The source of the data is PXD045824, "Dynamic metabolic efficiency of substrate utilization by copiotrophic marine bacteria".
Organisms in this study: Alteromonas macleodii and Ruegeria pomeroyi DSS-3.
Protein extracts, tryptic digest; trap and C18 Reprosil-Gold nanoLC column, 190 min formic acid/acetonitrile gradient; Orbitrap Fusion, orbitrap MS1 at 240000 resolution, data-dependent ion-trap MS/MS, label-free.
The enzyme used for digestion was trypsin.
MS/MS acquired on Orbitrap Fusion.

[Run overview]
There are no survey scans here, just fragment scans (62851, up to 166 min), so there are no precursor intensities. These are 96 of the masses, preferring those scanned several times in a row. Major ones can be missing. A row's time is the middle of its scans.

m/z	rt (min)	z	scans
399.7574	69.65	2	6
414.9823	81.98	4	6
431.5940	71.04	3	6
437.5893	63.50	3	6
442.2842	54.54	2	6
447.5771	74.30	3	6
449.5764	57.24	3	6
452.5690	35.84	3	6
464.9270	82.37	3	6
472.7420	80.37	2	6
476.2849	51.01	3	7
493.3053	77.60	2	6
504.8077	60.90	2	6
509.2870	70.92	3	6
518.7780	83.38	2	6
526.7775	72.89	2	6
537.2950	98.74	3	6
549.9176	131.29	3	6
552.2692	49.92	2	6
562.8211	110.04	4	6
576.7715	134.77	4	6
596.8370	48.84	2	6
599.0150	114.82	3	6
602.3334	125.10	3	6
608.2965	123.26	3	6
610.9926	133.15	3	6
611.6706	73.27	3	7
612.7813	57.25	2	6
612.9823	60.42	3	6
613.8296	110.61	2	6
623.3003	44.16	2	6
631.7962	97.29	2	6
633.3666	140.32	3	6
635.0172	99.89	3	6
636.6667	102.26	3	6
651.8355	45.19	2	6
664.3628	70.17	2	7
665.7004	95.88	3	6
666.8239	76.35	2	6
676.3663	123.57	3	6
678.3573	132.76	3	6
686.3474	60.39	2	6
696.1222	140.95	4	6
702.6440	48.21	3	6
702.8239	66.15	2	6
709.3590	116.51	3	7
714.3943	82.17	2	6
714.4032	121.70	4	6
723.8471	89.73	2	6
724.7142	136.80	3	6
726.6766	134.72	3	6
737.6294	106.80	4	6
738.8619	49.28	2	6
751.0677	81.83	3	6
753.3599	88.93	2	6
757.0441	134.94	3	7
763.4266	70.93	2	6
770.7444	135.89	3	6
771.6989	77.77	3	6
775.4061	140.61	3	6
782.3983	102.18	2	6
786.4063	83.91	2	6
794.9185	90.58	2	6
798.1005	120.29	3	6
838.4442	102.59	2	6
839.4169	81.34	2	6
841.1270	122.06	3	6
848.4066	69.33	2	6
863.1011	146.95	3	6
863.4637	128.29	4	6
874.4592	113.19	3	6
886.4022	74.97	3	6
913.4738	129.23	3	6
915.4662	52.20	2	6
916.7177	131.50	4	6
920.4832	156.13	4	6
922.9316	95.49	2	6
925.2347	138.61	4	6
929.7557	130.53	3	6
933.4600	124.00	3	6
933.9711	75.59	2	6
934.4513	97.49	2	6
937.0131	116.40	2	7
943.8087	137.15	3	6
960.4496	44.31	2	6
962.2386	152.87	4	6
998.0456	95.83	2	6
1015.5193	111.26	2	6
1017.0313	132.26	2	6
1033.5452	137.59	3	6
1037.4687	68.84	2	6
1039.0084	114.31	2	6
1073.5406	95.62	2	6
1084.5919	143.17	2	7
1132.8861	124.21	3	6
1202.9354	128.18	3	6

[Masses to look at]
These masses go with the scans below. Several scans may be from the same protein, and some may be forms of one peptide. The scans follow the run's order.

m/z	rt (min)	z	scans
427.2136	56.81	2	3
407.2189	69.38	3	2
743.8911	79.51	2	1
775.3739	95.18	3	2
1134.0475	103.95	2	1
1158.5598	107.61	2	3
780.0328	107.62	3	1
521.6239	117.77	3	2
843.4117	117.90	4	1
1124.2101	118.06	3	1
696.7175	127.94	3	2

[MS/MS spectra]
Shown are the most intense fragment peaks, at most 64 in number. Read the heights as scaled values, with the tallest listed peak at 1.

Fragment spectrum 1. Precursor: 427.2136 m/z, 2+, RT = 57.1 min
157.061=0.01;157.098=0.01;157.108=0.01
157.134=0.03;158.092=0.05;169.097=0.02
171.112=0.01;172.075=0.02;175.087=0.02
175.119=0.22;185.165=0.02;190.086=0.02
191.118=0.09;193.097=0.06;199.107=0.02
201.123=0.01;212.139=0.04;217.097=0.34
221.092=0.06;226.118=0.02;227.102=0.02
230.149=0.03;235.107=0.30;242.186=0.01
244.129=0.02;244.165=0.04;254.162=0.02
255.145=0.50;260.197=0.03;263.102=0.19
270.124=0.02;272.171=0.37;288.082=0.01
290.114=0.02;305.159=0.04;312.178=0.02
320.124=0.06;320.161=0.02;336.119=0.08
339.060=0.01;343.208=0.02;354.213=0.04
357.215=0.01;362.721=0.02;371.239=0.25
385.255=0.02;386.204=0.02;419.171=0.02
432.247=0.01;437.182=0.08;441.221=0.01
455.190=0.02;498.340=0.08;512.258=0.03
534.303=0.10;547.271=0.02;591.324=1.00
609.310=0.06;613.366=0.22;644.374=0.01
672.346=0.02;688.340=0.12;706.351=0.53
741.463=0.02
Best match: FDGYVPR
Probability correct: 99%
Protein: Oligopeptide ABC transporter, periplasmic oligopeptide-binding protein (SPO1210, Q5LU48)
Assigned peaks:
157.061=0.01 "?";157.098=0.01 "?";157.108=0.01 "y1-18"
157.134=0.03 "?";158.092=0.05 "y1-17";169.097=0.02 "?"
171.112=0.01 "?";172.075=0.02 "?";175.087=0.02 "?"
175.119=0.22 "y1";185.165=0.02 "?";190.086=0.02 "?"
191.118=0.09 "?";193.097=0.06 "int(GY-28)";199.107=0.02 "?"
201.123=0.01 "?";212.139=0.04 "?";217.097=0.34 "?"
221.092=0.06 "int(GY)";226.118=0.02 "?";227.102=0.02 "?"
230.149=0.03 "?";235.107=0.30 "a2";242.186=0.01 "?"
244.129=0.02 "?";244.165=0.04 "?";254.162=0.02 "y2-18"
255.145=0.50 "y2-17";260.197=0.03 "?";263.102=0.19 "b2"
270.124=0.02 "?";272.171=0.37 "y2";288.082=0.01 "?"
290.114=0.02 "?";305.159=0.04 "?";312.178=0.02 "?"
320.124=0.06 "b3";320.161=0.02 "int(GYV)";336.119=0.08 "int(DGY)"
339.060=0.01 "?";343.208=0.02 "?";354.213=0.04 "y3-17"
357.215=0.01 "?";362.721=0.02 "?";371.239=0.25 "y3"
385.255=0.02 "?";386.204=0.02 "?";419.171=0.02 "?"
432.247=0.01 "?";437.182=0.08 "?";441.221=0.01 "?"
455.190=0.02 "?";498.340=0.08 "?";512.258=0.03 "?"
534.303=0.10 "y4";547.271=0.02 "?";591.324=1.00 "y5"
609.310=0.06 "?";613.366=0.22 "?";644.374=0.01 "?"
672.346=0.02 "?";688.340=0.12 "y6-18";706.351=0.53 "y6"
741.463=0.02 "?"

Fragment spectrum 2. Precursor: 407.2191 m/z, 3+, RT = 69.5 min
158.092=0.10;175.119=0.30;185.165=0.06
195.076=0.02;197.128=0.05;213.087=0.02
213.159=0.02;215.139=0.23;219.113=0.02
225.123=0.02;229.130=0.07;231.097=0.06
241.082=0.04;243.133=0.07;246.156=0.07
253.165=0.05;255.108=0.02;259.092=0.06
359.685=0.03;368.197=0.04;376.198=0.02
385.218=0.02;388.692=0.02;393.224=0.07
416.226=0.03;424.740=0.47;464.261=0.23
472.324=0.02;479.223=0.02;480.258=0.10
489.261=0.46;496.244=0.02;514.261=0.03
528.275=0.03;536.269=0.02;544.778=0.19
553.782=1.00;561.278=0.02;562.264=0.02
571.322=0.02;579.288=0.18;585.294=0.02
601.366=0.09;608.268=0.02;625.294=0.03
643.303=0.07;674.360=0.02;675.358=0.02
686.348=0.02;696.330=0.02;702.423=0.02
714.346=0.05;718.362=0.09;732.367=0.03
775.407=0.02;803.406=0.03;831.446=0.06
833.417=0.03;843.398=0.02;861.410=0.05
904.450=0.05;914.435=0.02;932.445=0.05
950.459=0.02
Best match: IEELRDAFAR
Probability correct: 99%
Protein: Oligopeptide ABC transporter, periplasmic oligopeptide-binding protein (SPO1210, Q5LU48)
Assigned peaks:
158.092=0.10 "y1-17";175.119=0.30 "y1";185.165=0.06 "?"
195.076=0.02 "?";197.128=0.05 "?";213.087=0.02 "?"
213.159=0.02 "?";215.139=0.23 "a2";219.113=0.02 "int(AF)"
225.123=0.02 "b2-18";229.130=0.07 "y2-17";231.097=0.06 "int(EE-28)"
241.082=0.04 "int(EE-18)";243.133=0.07 "b2";246.156=0.07 "y2"
253.165=0.05 "?";255.108=0.02 "?";259.092=0.06 "int(EE)"
359.685=0.03 "y6-17^2+";368.197=0.04 "y6^2+";376.198=0.02 "y3-17"
385.218=0.02 "int(LRD)";388.692=0.02 "?";393.224=0.07 "y3"
416.226=0.03 "y7-17^2+";424.740=0.47 "y7^2+";464.261=0.23 "y4"
472.324=0.02 "?";479.223=0.02 "?";480.258=0.10 "y8-18^2+"
489.261=0.46 "y8^2+";496.244=0.02 "?";514.261=0.03 "b9-18^2+"
528.275=0.03 "int(EELR)";536.269=0.02 "?";544.778=0.19 "y9-18^2+"
553.782=1.00 "y9^2+";561.278=0.02 "y5-18";562.264=0.02 "y5-17"
571.322=0.02 "?";579.288=0.18 "y5";585.294=0.02 "?"
601.366=0.09 "?";608.268=0.02 "?";625.294=0.03 "?"
643.303=0.07 "?";674.360=0.02 "?";675.358=0.02 "?"
686.348=0.02 "?";696.330=0.02 "?";702.423=0.02 "?"
714.346=0.05 "?";718.362=0.09 "y6-17";732.367=0.03 "?"
775.407=0.02 "?";803.406=0.03 "?";831.446=0.06 "y7-17"
833.417=0.03 "?";843.398=0.02 "?";861.410=0.05 "?"
904.450=0.05 "?";914.435=0.02 "?";932.445=0.05 "?"
950.459=0.02 "?"

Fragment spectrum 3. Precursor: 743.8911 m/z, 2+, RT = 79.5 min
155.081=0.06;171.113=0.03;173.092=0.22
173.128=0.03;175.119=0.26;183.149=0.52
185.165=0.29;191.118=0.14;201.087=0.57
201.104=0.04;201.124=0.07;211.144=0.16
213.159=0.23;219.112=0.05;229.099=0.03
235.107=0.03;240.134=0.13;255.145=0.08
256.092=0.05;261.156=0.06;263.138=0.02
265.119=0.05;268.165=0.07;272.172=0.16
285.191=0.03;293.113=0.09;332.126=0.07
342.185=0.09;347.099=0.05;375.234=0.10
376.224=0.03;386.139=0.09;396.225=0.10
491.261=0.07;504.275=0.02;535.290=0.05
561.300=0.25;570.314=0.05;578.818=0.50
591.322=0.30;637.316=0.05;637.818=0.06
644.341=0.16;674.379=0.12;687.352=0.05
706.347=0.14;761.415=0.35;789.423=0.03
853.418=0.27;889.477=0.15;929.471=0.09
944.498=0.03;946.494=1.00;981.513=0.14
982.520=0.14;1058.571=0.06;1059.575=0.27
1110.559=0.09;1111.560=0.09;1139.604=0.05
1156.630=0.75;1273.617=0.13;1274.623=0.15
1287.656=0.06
Best match: IVYEKFDGYVPR isolated at M+1
Probability correct: 99%
Protein: Oligopeptide ABC transporter, periplasmic oligopeptide-binding protein (SPO1210, Q5LU48)
Assigned peaks:
155.081=0.06 "?";171.113=0.03 "?";173.092=0.22 "?"
173.128=0.03 "?";175.119=0.26 "y1";183.149=0.52 "?"
185.165=0.29 "a2";191.118=0.14 "?";201.087=0.57 "?"
201.104=0.04 "?";201.124=0.07 "?";211.144=0.16 "?"
213.159=0.23 "b2";219.112=0.05 "?";229.099=0.03 "?"
235.107=0.03 "?";240.134=0.13 "?";255.145=0.08 "y2-17"
256.092=0.05 "?";261.156=0.06 "?";263.138=0.02 "?"
265.119=0.05 "?";268.165=0.07 "?";272.172=0.16 "y2"
285.191=0.03 "?";293.113=0.09 "?";332.126=0.07 "?"
342.185=0.09 "?";347.099=0.05 "?";375.234=0.10 "?"
376.224=0.03 "b3";386.139=0.09 "?";396.225=0.10 "?"
491.261=0.07 "y8^2+";504.275=0.02 "?";535.290=0.05 "?"
561.300=0.25 "?";570.314=0.05 "?";578.818=0.50 "?"
591.322=0.30 "y5";637.316=0.05 "y10^2+";637.818=0.06 "y10^2+ isotope"
644.341=0.16 "?";674.379=0.12 "?";687.352=0.05 "?"
706.347=0.14 "y6";761.415=0.35 "?";789.423=0.03 "?"
853.418=0.27 "y7";889.477=0.15 "?";929.471=0.09 "?"
944.498=0.03 "?";946.494=1.00 "?";981.513=0.14 "y8"
982.520=0.14 "y8 isotope";1058.571=0.06 "?";1059.575=0.27 "?"
1110.559=0.09 "y9";1111.560=0.09 "y9 isotope";1139.604=0.05 "?"
1156.630=0.75 "?";1273.617=0.13 "y10";1274.623=0.15 "y10 isotope"
1287.656=0.06 "?"

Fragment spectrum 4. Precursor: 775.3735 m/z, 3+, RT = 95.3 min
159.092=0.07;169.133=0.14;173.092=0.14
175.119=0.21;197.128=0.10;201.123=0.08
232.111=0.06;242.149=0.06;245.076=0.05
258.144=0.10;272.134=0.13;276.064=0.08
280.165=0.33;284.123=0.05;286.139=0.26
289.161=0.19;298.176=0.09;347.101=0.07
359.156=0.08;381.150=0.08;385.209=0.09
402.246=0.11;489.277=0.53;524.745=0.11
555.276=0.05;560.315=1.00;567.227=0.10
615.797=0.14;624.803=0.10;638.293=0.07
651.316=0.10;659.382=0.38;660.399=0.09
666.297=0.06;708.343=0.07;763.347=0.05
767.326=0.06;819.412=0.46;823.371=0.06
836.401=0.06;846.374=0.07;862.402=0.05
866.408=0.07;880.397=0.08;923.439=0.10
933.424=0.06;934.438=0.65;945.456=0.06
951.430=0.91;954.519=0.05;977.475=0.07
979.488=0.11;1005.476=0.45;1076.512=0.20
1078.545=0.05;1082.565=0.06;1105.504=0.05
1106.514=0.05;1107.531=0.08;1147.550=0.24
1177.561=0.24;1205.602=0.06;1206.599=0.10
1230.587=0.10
Best match: DGLVWHDGAPVTAADC[+57.0215]VASINR
Probability correct: 99%
Protein: Oligopeptide ABC transporter, periplasmic oligopeptide-binding protein (SPO1210, Q5LU48)
Assigned peaks:
159.092=0.07 "imm(W)";169.133=0.14 "int(PV-28)";173.092=0.14 "int(TA)"
175.119=0.21 "y1";197.128=0.10 "int(PV)";201.123=0.08 "int(VT)"
232.111=0.06 "?";242.149=0.06 "?";245.076=0.05 "?"
258.144=0.10 "a3";272.134=0.13 "y2-17";276.064=0.08 "int(DC[+57.0215])"
280.165=0.33 "int(PVT-18)";284.123=0.05 "?";286.139=0.26 "b3"
289.161=0.19 "y2";298.176=0.09 "int(PVT)";347.101=0.07 "int(ADC[+57.0215])"
359.156=0.08 "int(TAAD)";381.150=0.08 "int(HDGA)";385.209=0.09 "b4"
402.246=0.11 "y3";489.277=0.53 "y4";524.745=0.11 "b10^2+"
555.276=0.05 "int(PVTAAD)";560.315=1.00 "y5";567.227=0.10 "?"
615.797=0.14 "b12-18^2+";624.803=0.10 "b12^2+";638.293=0.07 "?"
651.316=0.10 "b13-18^2+";659.382=0.38 "y6";660.399=0.09 "?"
666.297=0.06 "?";708.343=0.07 "b6";763.347=0.05 "?"
767.326=0.06 "?";819.412=0.46 "y7";823.371=0.06 "b7"
836.401=0.06 "?";846.374=0.07 "?";862.402=0.05 "?"
866.408=0.07 "?";880.397=0.08 "b8";923.439=0.10 "a9"
933.424=0.06 "b9-18";934.438=0.65 "y8";945.456=0.06 "?"
951.430=0.91 "b9";954.519=0.05 "?";977.475=0.07 "?"
979.488=0.11 "?";1005.476=0.45 "y9";1076.512=0.20 "y10"
1078.545=0.05 "?";1082.565=0.06 "?";1105.504=0.05 "?"
1106.514=0.05 "?";1107.531=0.08 "?";1147.550=0.24 "b11"
1177.561=0.24 "y11";1205.602=0.06 "?";1206.599=0.10 "?"
1230.587=0.10 "b12-18"

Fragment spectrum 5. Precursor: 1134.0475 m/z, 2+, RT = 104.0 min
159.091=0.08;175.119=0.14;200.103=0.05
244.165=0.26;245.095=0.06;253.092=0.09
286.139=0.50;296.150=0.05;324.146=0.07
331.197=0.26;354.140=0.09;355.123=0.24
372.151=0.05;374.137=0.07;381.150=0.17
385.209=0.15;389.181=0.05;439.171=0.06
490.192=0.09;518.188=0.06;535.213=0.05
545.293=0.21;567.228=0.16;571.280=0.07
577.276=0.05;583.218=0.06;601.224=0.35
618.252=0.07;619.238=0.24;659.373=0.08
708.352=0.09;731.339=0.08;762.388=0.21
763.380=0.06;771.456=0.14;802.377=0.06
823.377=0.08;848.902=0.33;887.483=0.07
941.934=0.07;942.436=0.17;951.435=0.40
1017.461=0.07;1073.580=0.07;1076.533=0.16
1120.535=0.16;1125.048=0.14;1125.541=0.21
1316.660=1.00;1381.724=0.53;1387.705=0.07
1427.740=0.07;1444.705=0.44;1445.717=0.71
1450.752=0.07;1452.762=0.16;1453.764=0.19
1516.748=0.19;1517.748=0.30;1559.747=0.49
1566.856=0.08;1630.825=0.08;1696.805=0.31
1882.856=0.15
Compared with scan 4, this peptide measures about 57.02 Da lighter. The peaks in common include scan 4's b3, b4, b6, b7, b9, y1 and y6. Moved by the same mass: that scan's y7 to 762.388, y11 to 1120.535.
Best match: DGLVWHDGAPVTAADCVASINR
Probability correct: 99%
Protein: Oligopeptide ABC transporter, periplasmic oligopeptide-binding protein (SPO1210, Q5LU48)
Assigned peaks:
159.091=0.08 "imm(W)";175.119=0.14 "y1";200.103=0.05 "?"
244.165=0.26 "?";245.095=0.06 "?";253.092=0.09 "int(HD)"
286.139=0.50 "b3";296.150=0.05 "int(WH-28)";324.146=0.07 "int(WH)"
331.197=0.26 "?";354.140=0.09 "?";355.123=0.24 "?"
372.151=0.05 "?";374.137=0.07 "?";381.150=0.17 "int(HDGA)"
385.209=0.15 "b4";389.181=0.05 "?";439.171=0.06 "int(WHD)"
490.192=0.09 "?";518.188=0.06 "?";535.213=0.05 "?"
545.293=0.21 "?";567.228=0.16 "?";571.280=0.07 "b5"
577.276=0.05 "?";583.218=0.06 "?";601.224=0.35 "?"
618.252=0.07 "?";619.238=0.24 "?";659.373=0.08 "y6"
708.352=0.09 "b6";731.339=0.08 "?";762.388=0.21 "y7"
763.380=0.06 "?";771.456=0.14 "?";802.377=0.06 "?"
823.377=0.08 "b7";848.902=0.33 "y17^2+";887.483=0.07 "?"
941.934=0.07 "y18^2+";942.436=0.17 "?";951.435=0.40 "b9"
1017.461=0.07 "?";1073.580=0.07 "?";1076.533=0.16 "y21^2+"
1120.535=0.16 "y11";1125.048=0.14 "precursor-18^2+";1125.541=0.21 "precursor-17^2+"
1316.660=1.00 "y13";1381.724=0.53 "?";1387.705=0.07 "y14"
1427.740=0.07 "?";1444.705=0.44 "y15";1445.717=0.71 "y15 isotope"
1450.752=0.07 "?";1452.762=0.16 "?";1453.764=0.19 "?"
1516.748=0.19 "?";1517.748=0.30 "?";1559.747=0.49 "y16"
1566.856=0.08 "?";1630.825=0.08 "?";1696.805=0.31 "y17"
1882.856=0.15 "y18"

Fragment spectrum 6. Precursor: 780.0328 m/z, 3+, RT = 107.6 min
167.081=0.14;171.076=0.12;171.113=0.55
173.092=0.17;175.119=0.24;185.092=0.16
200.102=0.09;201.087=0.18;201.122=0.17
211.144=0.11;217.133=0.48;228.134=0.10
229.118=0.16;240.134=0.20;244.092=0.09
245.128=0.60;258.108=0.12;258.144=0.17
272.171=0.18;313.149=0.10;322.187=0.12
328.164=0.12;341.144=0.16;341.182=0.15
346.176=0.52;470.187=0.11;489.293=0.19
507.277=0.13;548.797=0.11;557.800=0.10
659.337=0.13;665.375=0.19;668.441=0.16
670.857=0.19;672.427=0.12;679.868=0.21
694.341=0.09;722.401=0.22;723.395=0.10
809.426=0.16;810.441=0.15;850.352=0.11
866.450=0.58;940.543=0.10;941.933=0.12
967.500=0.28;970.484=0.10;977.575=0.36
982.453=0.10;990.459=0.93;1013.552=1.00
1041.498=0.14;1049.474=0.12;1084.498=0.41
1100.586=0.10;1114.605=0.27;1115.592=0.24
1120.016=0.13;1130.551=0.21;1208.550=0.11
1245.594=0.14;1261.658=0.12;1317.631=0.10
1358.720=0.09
Best match: VASTPSSEQIADYTGSGPFVFR, carrying a sodium ion in place of a proton (+21.982 Da) at an undetermined site
Probability correct: 90%
Protein: Oligopeptide ABC transporter, periplasmic oligopeptide-binding protein (SPO1210, Q5LU48)
Assigned peaks:
167.081=0.14 "?";171.076=0.12 "?";171.113=0.55 "b2"
173.092=0.17 "?";175.119=0.24 "y1";185.092=0.16 "?"
200.102=0.09 "?";201.087=0.18 "?";201.122=0.17 "?"
211.144=0.11 "?";217.133=0.48 "?";228.134=0.10 "?"
229.118=0.16 "?";240.134=0.20 "b3-18";244.092=0.09 "?"
245.128=0.60 "?";258.108=0.12 "?";258.144=0.17 "b3"
272.171=0.18 "?";313.149=0.10 "?";322.187=0.12 "y2"
328.164=0.12 "?";341.144=0.16 "?";341.182=0.15 "b4-18"
346.176=0.52 "?";470.187=0.11 "?";489.293=0.19 "?"
507.277=0.13 "?";548.797=0.11 "?";557.800=0.10 "?"
659.337=0.13 "?";665.375=0.19 "y5";668.441=0.16 "?"
670.857=0.19 "?";672.427=0.12 "?";679.868=0.21 "?"
694.341=0.09 "?";722.401=0.22 "y6";723.395=0.10 "?"
809.426=0.16 "y7";810.441=0.15 "?";850.352=0.11 "?"
866.450=0.58 "y8";940.543=0.10 "?";941.933=0.12 "y17^2+"
967.500=0.28 "y9";970.484=0.10 "?";977.575=0.36 "?"
982.453=0.10 "?";990.459=0.93 "y18^2+";1013.552=1.00 "?"
1041.498=0.14 "?";1049.474=0.12 "?";1084.498=0.41 "y20^2+"
1100.586=0.10 "?";1114.605=0.27 "?";1115.592=0.24 "?"
1120.016=0.13 "y21^2+";1130.551=0.21 "?";1208.550=0.11 "b12"
1245.594=0.14 "y11";1261.658=0.12 "?";1317.631=0.10 "?"
1358.720=0.09 "?"

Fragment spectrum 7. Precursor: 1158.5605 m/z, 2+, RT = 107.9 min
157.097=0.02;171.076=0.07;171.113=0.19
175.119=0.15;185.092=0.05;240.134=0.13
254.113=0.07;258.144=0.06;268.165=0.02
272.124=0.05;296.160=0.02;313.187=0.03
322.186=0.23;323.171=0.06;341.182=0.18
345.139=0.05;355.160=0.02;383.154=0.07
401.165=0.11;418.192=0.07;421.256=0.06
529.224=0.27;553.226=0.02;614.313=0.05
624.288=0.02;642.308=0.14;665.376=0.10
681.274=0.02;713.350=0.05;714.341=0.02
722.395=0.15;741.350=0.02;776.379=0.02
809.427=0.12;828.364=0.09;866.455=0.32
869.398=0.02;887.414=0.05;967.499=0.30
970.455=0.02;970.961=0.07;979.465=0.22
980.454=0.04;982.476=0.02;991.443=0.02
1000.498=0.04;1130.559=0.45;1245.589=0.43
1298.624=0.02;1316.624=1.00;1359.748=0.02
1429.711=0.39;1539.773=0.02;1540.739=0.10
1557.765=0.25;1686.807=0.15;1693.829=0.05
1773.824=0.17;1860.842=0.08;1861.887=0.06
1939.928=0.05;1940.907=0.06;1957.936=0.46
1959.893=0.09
Against scan 6, the neutral mass is about 21.97 Da lighter. Recurring here: that scan's y1, y2, y5, y6, y7, y8, y9 and y11. Shifted by that mass, divided by the ion's charge: scan 6's y18^2+ to 979.465.
Best match: VASTPSSEQIADYTGSGPFVFR
Probability correct: 99%
Protein: Oligopeptide ABC transporter, periplasmic oligopeptide-binding protein (SPO1210, Q5LU48)
Assigned peaks:
157.097=0.02 "int(PS-28)";171.076=0.07 "?";171.113=0.19 "b2"
175.119=0.15 "y1";185.092=0.05 "int(PS)";240.134=0.13 "b3-18"
254.113=0.07 "int(PSS-18)";258.144=0.06 "b3";268.165=0.02 "?"
272.124=0.05 "int(PSS)";296.160=0.02 "?";313.187=0.03 "int(QIA)"
322.186=0.23 "y2";323.171=0.06 "?";341.182=0.18 "b4-18"
345.139=0.05 "int(SEQ)";355.160=0.02 "?";383.154=0.07 "?"
401.165=0.11 "int(PSSE)";418.192=0.07 "?";421.256=0.06 "y3"
529.224=0.27 "int(PSSEQ)";553.226=0.02 "?";614.313=0.05 "?"
624.288=0.02 "?";642.308=0.14 "int(PSSEQI)";665.376=0.10 "y5"
681.274=0.02 "?";713.350=0.05 "?";714.341=0.02 "?"
722.395=0.15 "y6";741.350=0.02 "?";776.379=0.02 "?"
809.427=0.12 "y7";828.364=0.09 "?";866.455=0.32 "y8"
869.398=0.02 "b9-18";887.414=0.05 "b9";967.499=0.30 "y9"
970.455=0.02 "y18-18^2+";970.961=0.07 "y18-17^2+";979.465=0.22 "y18^2+"
980.454=0.04 "?";982.476=0.02 "b10-18";991.443=0.02 "?"
1000.498=0.04 "b10";1130.559=0.45 "y10";1245.589=0.43 "y11"
1298.624=0.02 "y12-18";1316.624=1.00 "y12";1359.748=0.02 "?"
1429.711=0.39 "y13";1539.773=0.02 "?";1540.739=0.10 "y14-17"
1557.765=0.25 "y14";1686.807=0.15 "y15";1693.829=0.05 "?"
1773.824=0.17 "y16";1860.842=0.08 "?";1861.887=0.06 "?"
1939.928=0.05 "y18-18";1940.907=0.06 "y18-17";1957.936=0.46 "y18"
1959.893=0.09 "?"

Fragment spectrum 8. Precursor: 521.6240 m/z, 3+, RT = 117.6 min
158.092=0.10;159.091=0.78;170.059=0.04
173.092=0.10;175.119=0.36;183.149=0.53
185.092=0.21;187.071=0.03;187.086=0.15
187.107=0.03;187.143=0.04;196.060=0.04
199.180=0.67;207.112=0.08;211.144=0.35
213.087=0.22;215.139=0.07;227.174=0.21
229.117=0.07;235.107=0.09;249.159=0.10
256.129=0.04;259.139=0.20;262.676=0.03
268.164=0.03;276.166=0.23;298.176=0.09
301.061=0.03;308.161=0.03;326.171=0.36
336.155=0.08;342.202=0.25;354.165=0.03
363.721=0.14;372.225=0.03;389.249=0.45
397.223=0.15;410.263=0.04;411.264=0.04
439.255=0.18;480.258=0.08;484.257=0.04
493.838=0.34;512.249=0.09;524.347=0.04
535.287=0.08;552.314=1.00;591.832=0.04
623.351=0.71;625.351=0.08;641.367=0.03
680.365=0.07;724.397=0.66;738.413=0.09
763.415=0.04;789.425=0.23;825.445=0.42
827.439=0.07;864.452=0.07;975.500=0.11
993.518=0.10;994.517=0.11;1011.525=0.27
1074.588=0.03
Best match: ILDPIWTTAYITR
Probability correct: 99%
Protein: Oligopeptide ABC transporter, periplasmic oligopeptide-binding protein (SPO1210, Q5LU48)
Assigned peaks:
158.092=0.10 "y1-17";159.091=0.78 "imm(W)";170.059=0.04 "?"
173.092=0.10 "int(TA)";175.119=0.36 "y1";183.149=0.53 "int(PI-28)"
185.092=0.21 "int(DP-28)";187.071=0.03 "?";187.086=0.15 "?"
187.107=0.03 "?";187.143=0.04 "int(IT-28)";196.060=0.04 "?"
199.180=0.67 "a2";207.112=0.08 "int(AY-28)";211.144=0.35 "int(PI)"
213.087=0.22 "int(DP)";215.139=0.07 "int(IT)";227.174=0.21 "b2"
229.117=0.07 "int(LD)";235.107=0.09 "int(AY)";249.159=0.10 "?"
256.129=0.04 "?";259.139=0.20 "y2-17";262.676=0.03 "?"
268.164=0.03 "?";276.166=0.23 "y2";298.176=0.09 "?"
301.061=0.03 "?";308.161=0.03 "?";326.171=0.36 "int(LDP)"
336.155=0.08 "int(TAY)";342.202=0.25 "b3";354.165=0.03 "?"
363.721=0.14 "?";372.225=0.03 "y3-17";389.249=0.45 "y3"
397.223=0.15 "int(PIW)";410.263=0.04 "?";411.264=0.04 "?"
439.255=0.18 "b4";480.258=0.08 "?";484.257=0.04 "?"
493.838=0.34 "?";512.249=0.09 "int(DPIW)";524.347=0.04 "?"
535.287=0.08 "y4-17";552.314=1.00 "y4";591.832=0.04 "?"
623.351=0.71 "y5";625.351=0.08 "?";641.367=0.03 "?"
680.365=0.07 "?";724.397=0.66 "y6";738.413=0.09 "b6"
763.415=0.04 "?";789.425=0.23 "?";825.445=0.42 "y7"
827.439=0.07 "?";864.452=0.07 "?";975.500=0.11 "?"
993.518=0.10 "y8-18";994.517=0.11 "y8-18 isotope";1011.525=0.27 "y8"
1074.588=0.03 "?"

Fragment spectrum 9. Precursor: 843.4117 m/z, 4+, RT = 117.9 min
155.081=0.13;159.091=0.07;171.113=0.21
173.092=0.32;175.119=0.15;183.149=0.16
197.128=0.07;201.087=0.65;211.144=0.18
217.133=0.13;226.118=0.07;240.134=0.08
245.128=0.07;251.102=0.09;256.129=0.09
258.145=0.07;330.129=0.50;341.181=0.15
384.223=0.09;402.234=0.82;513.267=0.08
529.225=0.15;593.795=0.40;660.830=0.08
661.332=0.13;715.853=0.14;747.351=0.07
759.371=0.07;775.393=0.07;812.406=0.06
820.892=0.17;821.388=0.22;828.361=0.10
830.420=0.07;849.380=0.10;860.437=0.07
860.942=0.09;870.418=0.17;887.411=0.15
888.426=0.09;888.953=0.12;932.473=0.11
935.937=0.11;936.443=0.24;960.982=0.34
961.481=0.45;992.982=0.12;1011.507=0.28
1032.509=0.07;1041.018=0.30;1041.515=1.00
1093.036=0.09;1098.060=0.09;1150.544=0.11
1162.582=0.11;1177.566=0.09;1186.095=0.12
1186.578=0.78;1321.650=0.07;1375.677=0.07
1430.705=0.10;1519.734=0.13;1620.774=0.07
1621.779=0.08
Relative to scan 7, the neutral mass is about 1054.51 Da heavier. The peaks in common include that scan's b2, b3 and b9.
Best match: VASTPSSEQIADYTGSGPFVFRQDLWEPGTK
Probability correct: 90%
Protein: Oligopeptide ABC transporter, periplasmic oligopeptide-binding protein (SPO1210, Q5LU48)
Assigned peaks:
155.081=0.13 "?";159.091=0.07 "imm(W)";171.113=0.21 "b2"
173.092=0.32 "?";175.119=0.15 "?";183.149=0.16 "?"
197.128=0.07 "?";201.087=0.65 "?";211.144=0.18 "?"
217.133=0.13 "?";226.118=0.07 "?";240.134=0.08 "b3-18"
245.128=0.07 "?";251.102=0.09 "?";256.129=0.09 "int(PGT)"
258.145=0.07 "b3";330.129=0.50 "?";341.181=0.15 "b4-18"
384.223=0.09 "y4-18";402.234=0.82 "y4";513.267=0.08 "y5-18"
529.225=0.15 "int(PSSEQ)";593.795=0.40 "?";660.830=0.08 "?"
661.332=0.13 "?";715.853=0.14 "?";747.351=0.07 "?"
759.371=0.07 "?";775.393=0.07 "?";812.406=0.06 "?"
820.892=0.17 "?";821.388=0.22 "?";828.361=0.10 "?"
830.420=0.07 "?";849.380=0.10 "?";860.437=0.07 "y14^2+"
860.942=0.09 "y14^2+ isotope";870.418=0.17 "?";887.411=0.15 "b9"
888.426=0.09 "?";888.953=0.12 "y15^2+";932.473=0.11 "y16^2+"
935.937=0.11 "?";936.443=0.24 "?";960.982=0.34 "y17^2+"
961.481=0.45 "y17^2+ isotope";992.982=0.12 "?";1011.507=0.28 "y18^2+"
1032.509=0.07 "?";1041.018=0.30 "?";1041.515=1.00 "?"
1093.036=0.09 "y19^2+";1098.060=0.09 "?";1150.544=0.11 "y20^2+"
1162.582=0.11 "?";1177.566=0.09 "y21-17^2+";1186.095=0.12 "?"
1186.578=0.78 "?";1321.650=0.07 "?";1375.677=0.07 "?"
1430.705=0.10 "?";1519.734=0.13 "?";1620.774=0.07 "?"
1621.779=0.08 "?"

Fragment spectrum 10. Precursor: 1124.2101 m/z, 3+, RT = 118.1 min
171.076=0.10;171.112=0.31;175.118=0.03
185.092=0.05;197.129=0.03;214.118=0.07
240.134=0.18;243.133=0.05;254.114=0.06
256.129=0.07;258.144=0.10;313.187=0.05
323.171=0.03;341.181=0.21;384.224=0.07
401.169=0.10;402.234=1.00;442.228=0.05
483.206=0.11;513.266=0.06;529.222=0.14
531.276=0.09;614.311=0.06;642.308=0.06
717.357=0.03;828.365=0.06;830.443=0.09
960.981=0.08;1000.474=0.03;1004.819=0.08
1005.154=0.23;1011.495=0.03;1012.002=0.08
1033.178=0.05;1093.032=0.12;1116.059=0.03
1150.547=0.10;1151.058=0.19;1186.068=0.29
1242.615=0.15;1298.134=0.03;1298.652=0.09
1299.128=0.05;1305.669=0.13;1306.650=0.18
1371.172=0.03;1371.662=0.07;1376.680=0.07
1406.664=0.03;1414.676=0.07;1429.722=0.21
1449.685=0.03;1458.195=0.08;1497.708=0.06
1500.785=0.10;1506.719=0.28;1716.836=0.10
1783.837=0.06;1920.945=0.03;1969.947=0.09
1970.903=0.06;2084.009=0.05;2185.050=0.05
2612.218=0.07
The same neutral mass as scan 9, at another charge and at about the same time. The peaks in common include that scan's b2, b3, y4, y17^2+, y18^2+, y19^2+ and y20^2+.
Best match: VASTPSSEQIADYTGSGPFVFRQDLWEPGTK
Probability correct: 99%
Protein: Oligopeptide ABC transporter, periplasmic oligopeptide-binding protein (SPO1210, Q5LU48)
Assigned peaks:
171.076=0.10 "?";171.112=0.31 "b2";175.118=0.03 "?"
185.092=0.05 "int(PS)";197.129=0.03 "?";214.118=0.07 "?"
240.134=0.18 "b3-18";243.133=0.05 "?";254.114=0.06 "?"
256.129=0.07 "int(PGT)";258.144=0.10 "b3";313.187=0.05 "int(QIA)"
323.171=0.03 "?";341.181=0.21 "b4-18";384.224=0.07 "y4-18"
401.169=0.10 "int(PSSE)";402.234=1.00 "y4";442.228=0.05 "int(EQIA)"
483.206=0.11 "?";513.266=0.06 "y5-18";529.222=0.14 "int(PSSEQ)"
531.276=0.09 "y5";614.311=0.06 "?";642.308=0.06 "int(PSSEQI)"
717.357=0.03 "y6";828.365=0.06 "?";830.443=0.09 "y7"
960.981=0.08 "y17^2+";1000.474=0.03 "?";1004.819=0.08 "?"
1005.154=0.23 "?";1011.495=0.03 "y18^2+";1012.002=0.08 "?"
1033.178=0.05 "?";1093.032=0.12 "y19^2+";1116.059=0.03 "?"
1150.547=0.10 "y20^2+";1151.058=0.19 "y20^2+ isotope";1186.068=0.29 "y21^2+"
1242.615=0.15 "y22^2+";1298.134=0.03 "y23-17^2+";1298.652=0.09 "?"
1299.128=0.05 "?";1305.669=0.13 "?";1306.650=0.18 "y23^2+"
1371.172=0.03 "y24^2+";1371.662=0.07 "?";1376.680=0.07 "y11"
1406.664=0.03 "?";1414.676=0.07 "y25^2+";1429.722=0.21 "?"
1449.685=0.03 "y26-17^2+";1458.195=0.08 "y26^2+";1497.708=0.06 "y27-18^2+"
1500.785=0.10 "?";1506.719=0.28 "y27^2+";1716.836=0.10 "?"
1783.837=0.06 "?";1920.945=0.03 "y17";1969.947=0.09 "?"
1970.903=0.06 "?";2084.009=0.05 "?";2185.050=0.05 "y19"
2612.218=0.07 "?"

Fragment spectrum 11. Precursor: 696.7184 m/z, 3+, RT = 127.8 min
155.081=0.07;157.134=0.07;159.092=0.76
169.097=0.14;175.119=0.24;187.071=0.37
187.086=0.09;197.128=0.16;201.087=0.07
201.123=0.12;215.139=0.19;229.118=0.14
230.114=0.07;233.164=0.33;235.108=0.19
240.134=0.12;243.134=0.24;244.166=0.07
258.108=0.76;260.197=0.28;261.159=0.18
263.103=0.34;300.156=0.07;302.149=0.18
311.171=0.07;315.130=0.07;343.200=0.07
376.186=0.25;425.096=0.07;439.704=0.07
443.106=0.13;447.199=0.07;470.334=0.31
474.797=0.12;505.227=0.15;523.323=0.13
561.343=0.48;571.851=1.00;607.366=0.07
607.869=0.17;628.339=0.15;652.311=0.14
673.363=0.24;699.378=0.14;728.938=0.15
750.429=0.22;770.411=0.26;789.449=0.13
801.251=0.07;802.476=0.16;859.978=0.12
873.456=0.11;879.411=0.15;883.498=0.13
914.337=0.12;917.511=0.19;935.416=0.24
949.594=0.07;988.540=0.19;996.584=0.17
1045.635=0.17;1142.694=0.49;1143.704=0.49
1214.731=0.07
Best match: AGEIDFIEAPPHDLLPLLK
Probability correct: 90%
Protein: Oligopeptide ABC transporter, periplasmic oligopeptide-binding protein (SPO1210, Q5LU48)
Assigned peaks:
155.081=0.07 "?";157.134=0.07 "?";159.092=0.76 "?"
169.097=0.14 "?";175.119=0.24 "?";187.071=0.37 "?"
187.086=0.09 "?";197.128=0.16 "?";201.087=0.07 "?"
201.123=0.12 "?";215.139=0.19 "?";229.118=0.14 "?"
230.114=0.07 "a3";233.164=0.33 "?";235.108=0.19 "?"
240.134=0.12 "?";243.134=0.24 "?";244.166=0.07 "?"
258.108=0.76 "b3";260.197=0.28 "y2";261.159=0.18 "?"
263.103=0.34 "?";300.156=0.07 "int(GEI)";302.149=0.18 "?"
311.171=0.07 "?";315.130=0.07 "?";343.200=0.07 "?"
376.186=0.25 "int(IDF)";425.096=0.07 "?";439.704=0.07 "?"
443.106=0.13 "?";447.199=0.07 "int(PPHD)";470.334=0.31 "y4"
474.797=0.12 "y8^2+";505.227=0.15 "int(EIDF)";523.323=0.13 "y9^2+"
561.343=0.48 "?";571.851=1.00 "y10^2+";607.366=0.07 "y11^2+"
607.869=0.17 "?";628.339=0.15 "?";652.311=0.14 "?"
673.363=0.24 "int(PPHDLL)";699.378=0.14 "?";728.938=0.15 "?"
750.429=0.22 "?";770.411=0.26 "?";789.449=0.13 "?"
801.251=0.07 "?";802.476=0.16 "?";859.978=0.12 "?"
873.456=0.11 "?";879.411=0.15 "?";883.498=0.13 "?"
914.337=0.12 "?";917.511=0.19 "?";935.416=0.24 "?"
949.594=0.07 "?";988.540=0.19 "?";996.584=0.17 "?"
1045.635=0.17 "y9";1142.694=0.49 "y10";1143.704=0.49 "y10 isotope"
1214.731=0.07 "?"

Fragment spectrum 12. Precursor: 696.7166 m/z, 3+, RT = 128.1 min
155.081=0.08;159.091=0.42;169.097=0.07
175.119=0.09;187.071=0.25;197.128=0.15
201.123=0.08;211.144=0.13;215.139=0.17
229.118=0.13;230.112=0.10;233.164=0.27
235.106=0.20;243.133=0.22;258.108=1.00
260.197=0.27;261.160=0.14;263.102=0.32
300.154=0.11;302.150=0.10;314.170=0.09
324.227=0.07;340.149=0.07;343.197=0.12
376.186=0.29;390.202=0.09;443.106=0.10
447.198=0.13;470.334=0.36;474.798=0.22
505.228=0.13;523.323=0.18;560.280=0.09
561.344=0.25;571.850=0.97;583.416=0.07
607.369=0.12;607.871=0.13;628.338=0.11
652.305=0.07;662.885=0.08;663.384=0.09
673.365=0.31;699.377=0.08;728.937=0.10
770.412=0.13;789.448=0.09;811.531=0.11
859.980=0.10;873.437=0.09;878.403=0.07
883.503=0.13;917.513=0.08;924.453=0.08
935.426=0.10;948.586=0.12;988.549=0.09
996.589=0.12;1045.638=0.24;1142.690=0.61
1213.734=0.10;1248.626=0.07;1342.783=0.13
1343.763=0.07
The same precursor as scan 11 and at about the same time. The peaks in common include that scan's y2, y4, y8^2+, y9, y9^2+, y10, y10^2+ and y11^2+.
Best match: AGEIDFIEAPPHDLLPLLK
Probability correct: 99%
Protein: Oligopeptide ABC transporter, periplasmic oligopeptide-binding protein (SPO1210, Q5LU48)
Assigned peaks:
155.081=0.08 "?";159.091=0.42 "?";169.097=0.07 "int(AP)"
175.119=0.09 "?";187.071=0.25 "int(GE)";197.128=0.15 "?"
201.123=0.08 "int(ID-28)";211.144=0.13 "int(LP)";215.139=0.17 "int(EI-28)"
229.118=0.13 "int(ID)";230.112=0.10 "a3";233.164=0.27 "int(FI-28)"
235.106=0.20 "int(DF-28)";243.133=0.22 "int(EI)";258.108=1.00 "b3"
260.197=0.27 "y2";261.160=0.14 "int(FI)";263.102=0.32 "int(DF)"
300.154=0.11 "int(GEI)";302.150=0.10 "?";314.170=0.09 "int(IEA)"
324.227=0.07 "int(LLP)";340.149=0.07 "?";343.197=0.12 "?"
376.186=0.29 "int(IDF)";390.202=0.09 "int(FIE)";443.106=0.10 "?"
447.198=0.13 "int(PPHD)";470.334=0.36 "y4";474.798=0.22 "y8^2+"
505.228=0.13 "int(EIDF)";523.323=0.18 "y9^2+";560.280=0.09 "int(PPHDL)"
561.344=0.25 "?";571.850=0.97 "y10^2+";583.416=0.07 "y5"
607.369=0.12 "y11^2+";607.871=0.13 "y11^2+ isotope";628.338=0.11 "?"
652.305=0.07 "?";662.885=0.08 "y12-18^2+";663.384=0.09 "y12-18^2+ isotope"
673.365=0.31 "int(PPHDLL)";699.377=0.08 "?";728.937=0.10 "?"
770.412=0.13 "?";789.448=0.09 "?";811.531=0.11 "y7"
859.980=0.10 "?";873.437=0.09 "?";878.403=0.07 "?"
883.503=0.13 "?";917.513=0.08 "?";924.453=0.08 "?"
935.426=0.10 "?";948.586=0.12 "y8";988.549=0.09 "?"
996.589=0.12 "?";1045.638=0.24 "y9";1142.690=0.61 "y10"
1213.734=0.10 "y11";1248.626=0.07 "?";1342.783=0.13 "y12"
1343.763=0.07 "?"

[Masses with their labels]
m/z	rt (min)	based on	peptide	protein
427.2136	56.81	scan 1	FDGYVPR	Oligopeptide ABC transporter, periplasmic oligopeptide-binding protein (Q5LU48)
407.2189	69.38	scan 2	IEELRDAFAR	Oligopeptide ABC transporter, periplasmic oligopeptide-binding protein (Q5LU48)
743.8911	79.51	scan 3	IVYEKFDGYVPR isolated at M+1	Oligopeptide ABC transporter, periplasmic oligopeptide-binding protein (Q5LU48)
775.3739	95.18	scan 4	DGLVWHDGAPVTAADC[+57.0215]VASINR	Oligopeptide ABC transporter, periplasmic oligopeptide-binding protein (Q5LU48)
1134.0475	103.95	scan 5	DGLVWHDGAPVTAADCVASINR	Oligopeptide ABC transporter, periplasmic oligopeptide-binding protein (Q5LU48)
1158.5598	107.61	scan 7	VASTPSSEQIADYTGSGPFVFR	Oligopeptide ABC transporter, periplasmic oligopeptide-binding protein (Q5LU48)
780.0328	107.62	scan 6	VASTPSSEQIADYTGSGPFVFR plus a sodium ion in place of a proton (+21.982 Da), site not determined	Oligopeptide ABC transporter, periplasmic oligopeptide-binding protein (Q5LU48)
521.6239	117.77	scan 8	ILDPIWTTAYITR	Oligopeptide ABC transporter, periplasmic oligopeptide-binding protein (Q5LU48)
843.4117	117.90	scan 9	VASTPSSEQIADYTGSGPFVFRQDLWEPGTK	Oligopeptide ABC transporter, periplasmic oligopeptide-binding protein (Q5LU48)
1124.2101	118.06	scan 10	VASTPSSEQIADYTGSGPFVFRQDLWEPGTK	Oligopeptide ABC transporter, periplasmic oligopeptide-binding protein (Q5LU48)
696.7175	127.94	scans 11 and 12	AGEIDFIEAPPHDLLPLLK	Oligopeptide ABC transporter, periplasmic oligopeptide-binding protein (Q5LU48)

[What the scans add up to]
- Scans 1, 2, 3, 4, 5, 6, 7, 8, 9, 10, 11 and 12: 8 peptides of Oligopeptide ABC transporter, periplasmic oligopeptide-binding protein (SPO1210, Q5LU48). These scans cover residues 46-58, 100-121, 177-219, 254-272 and 465-474 of its 531 residues.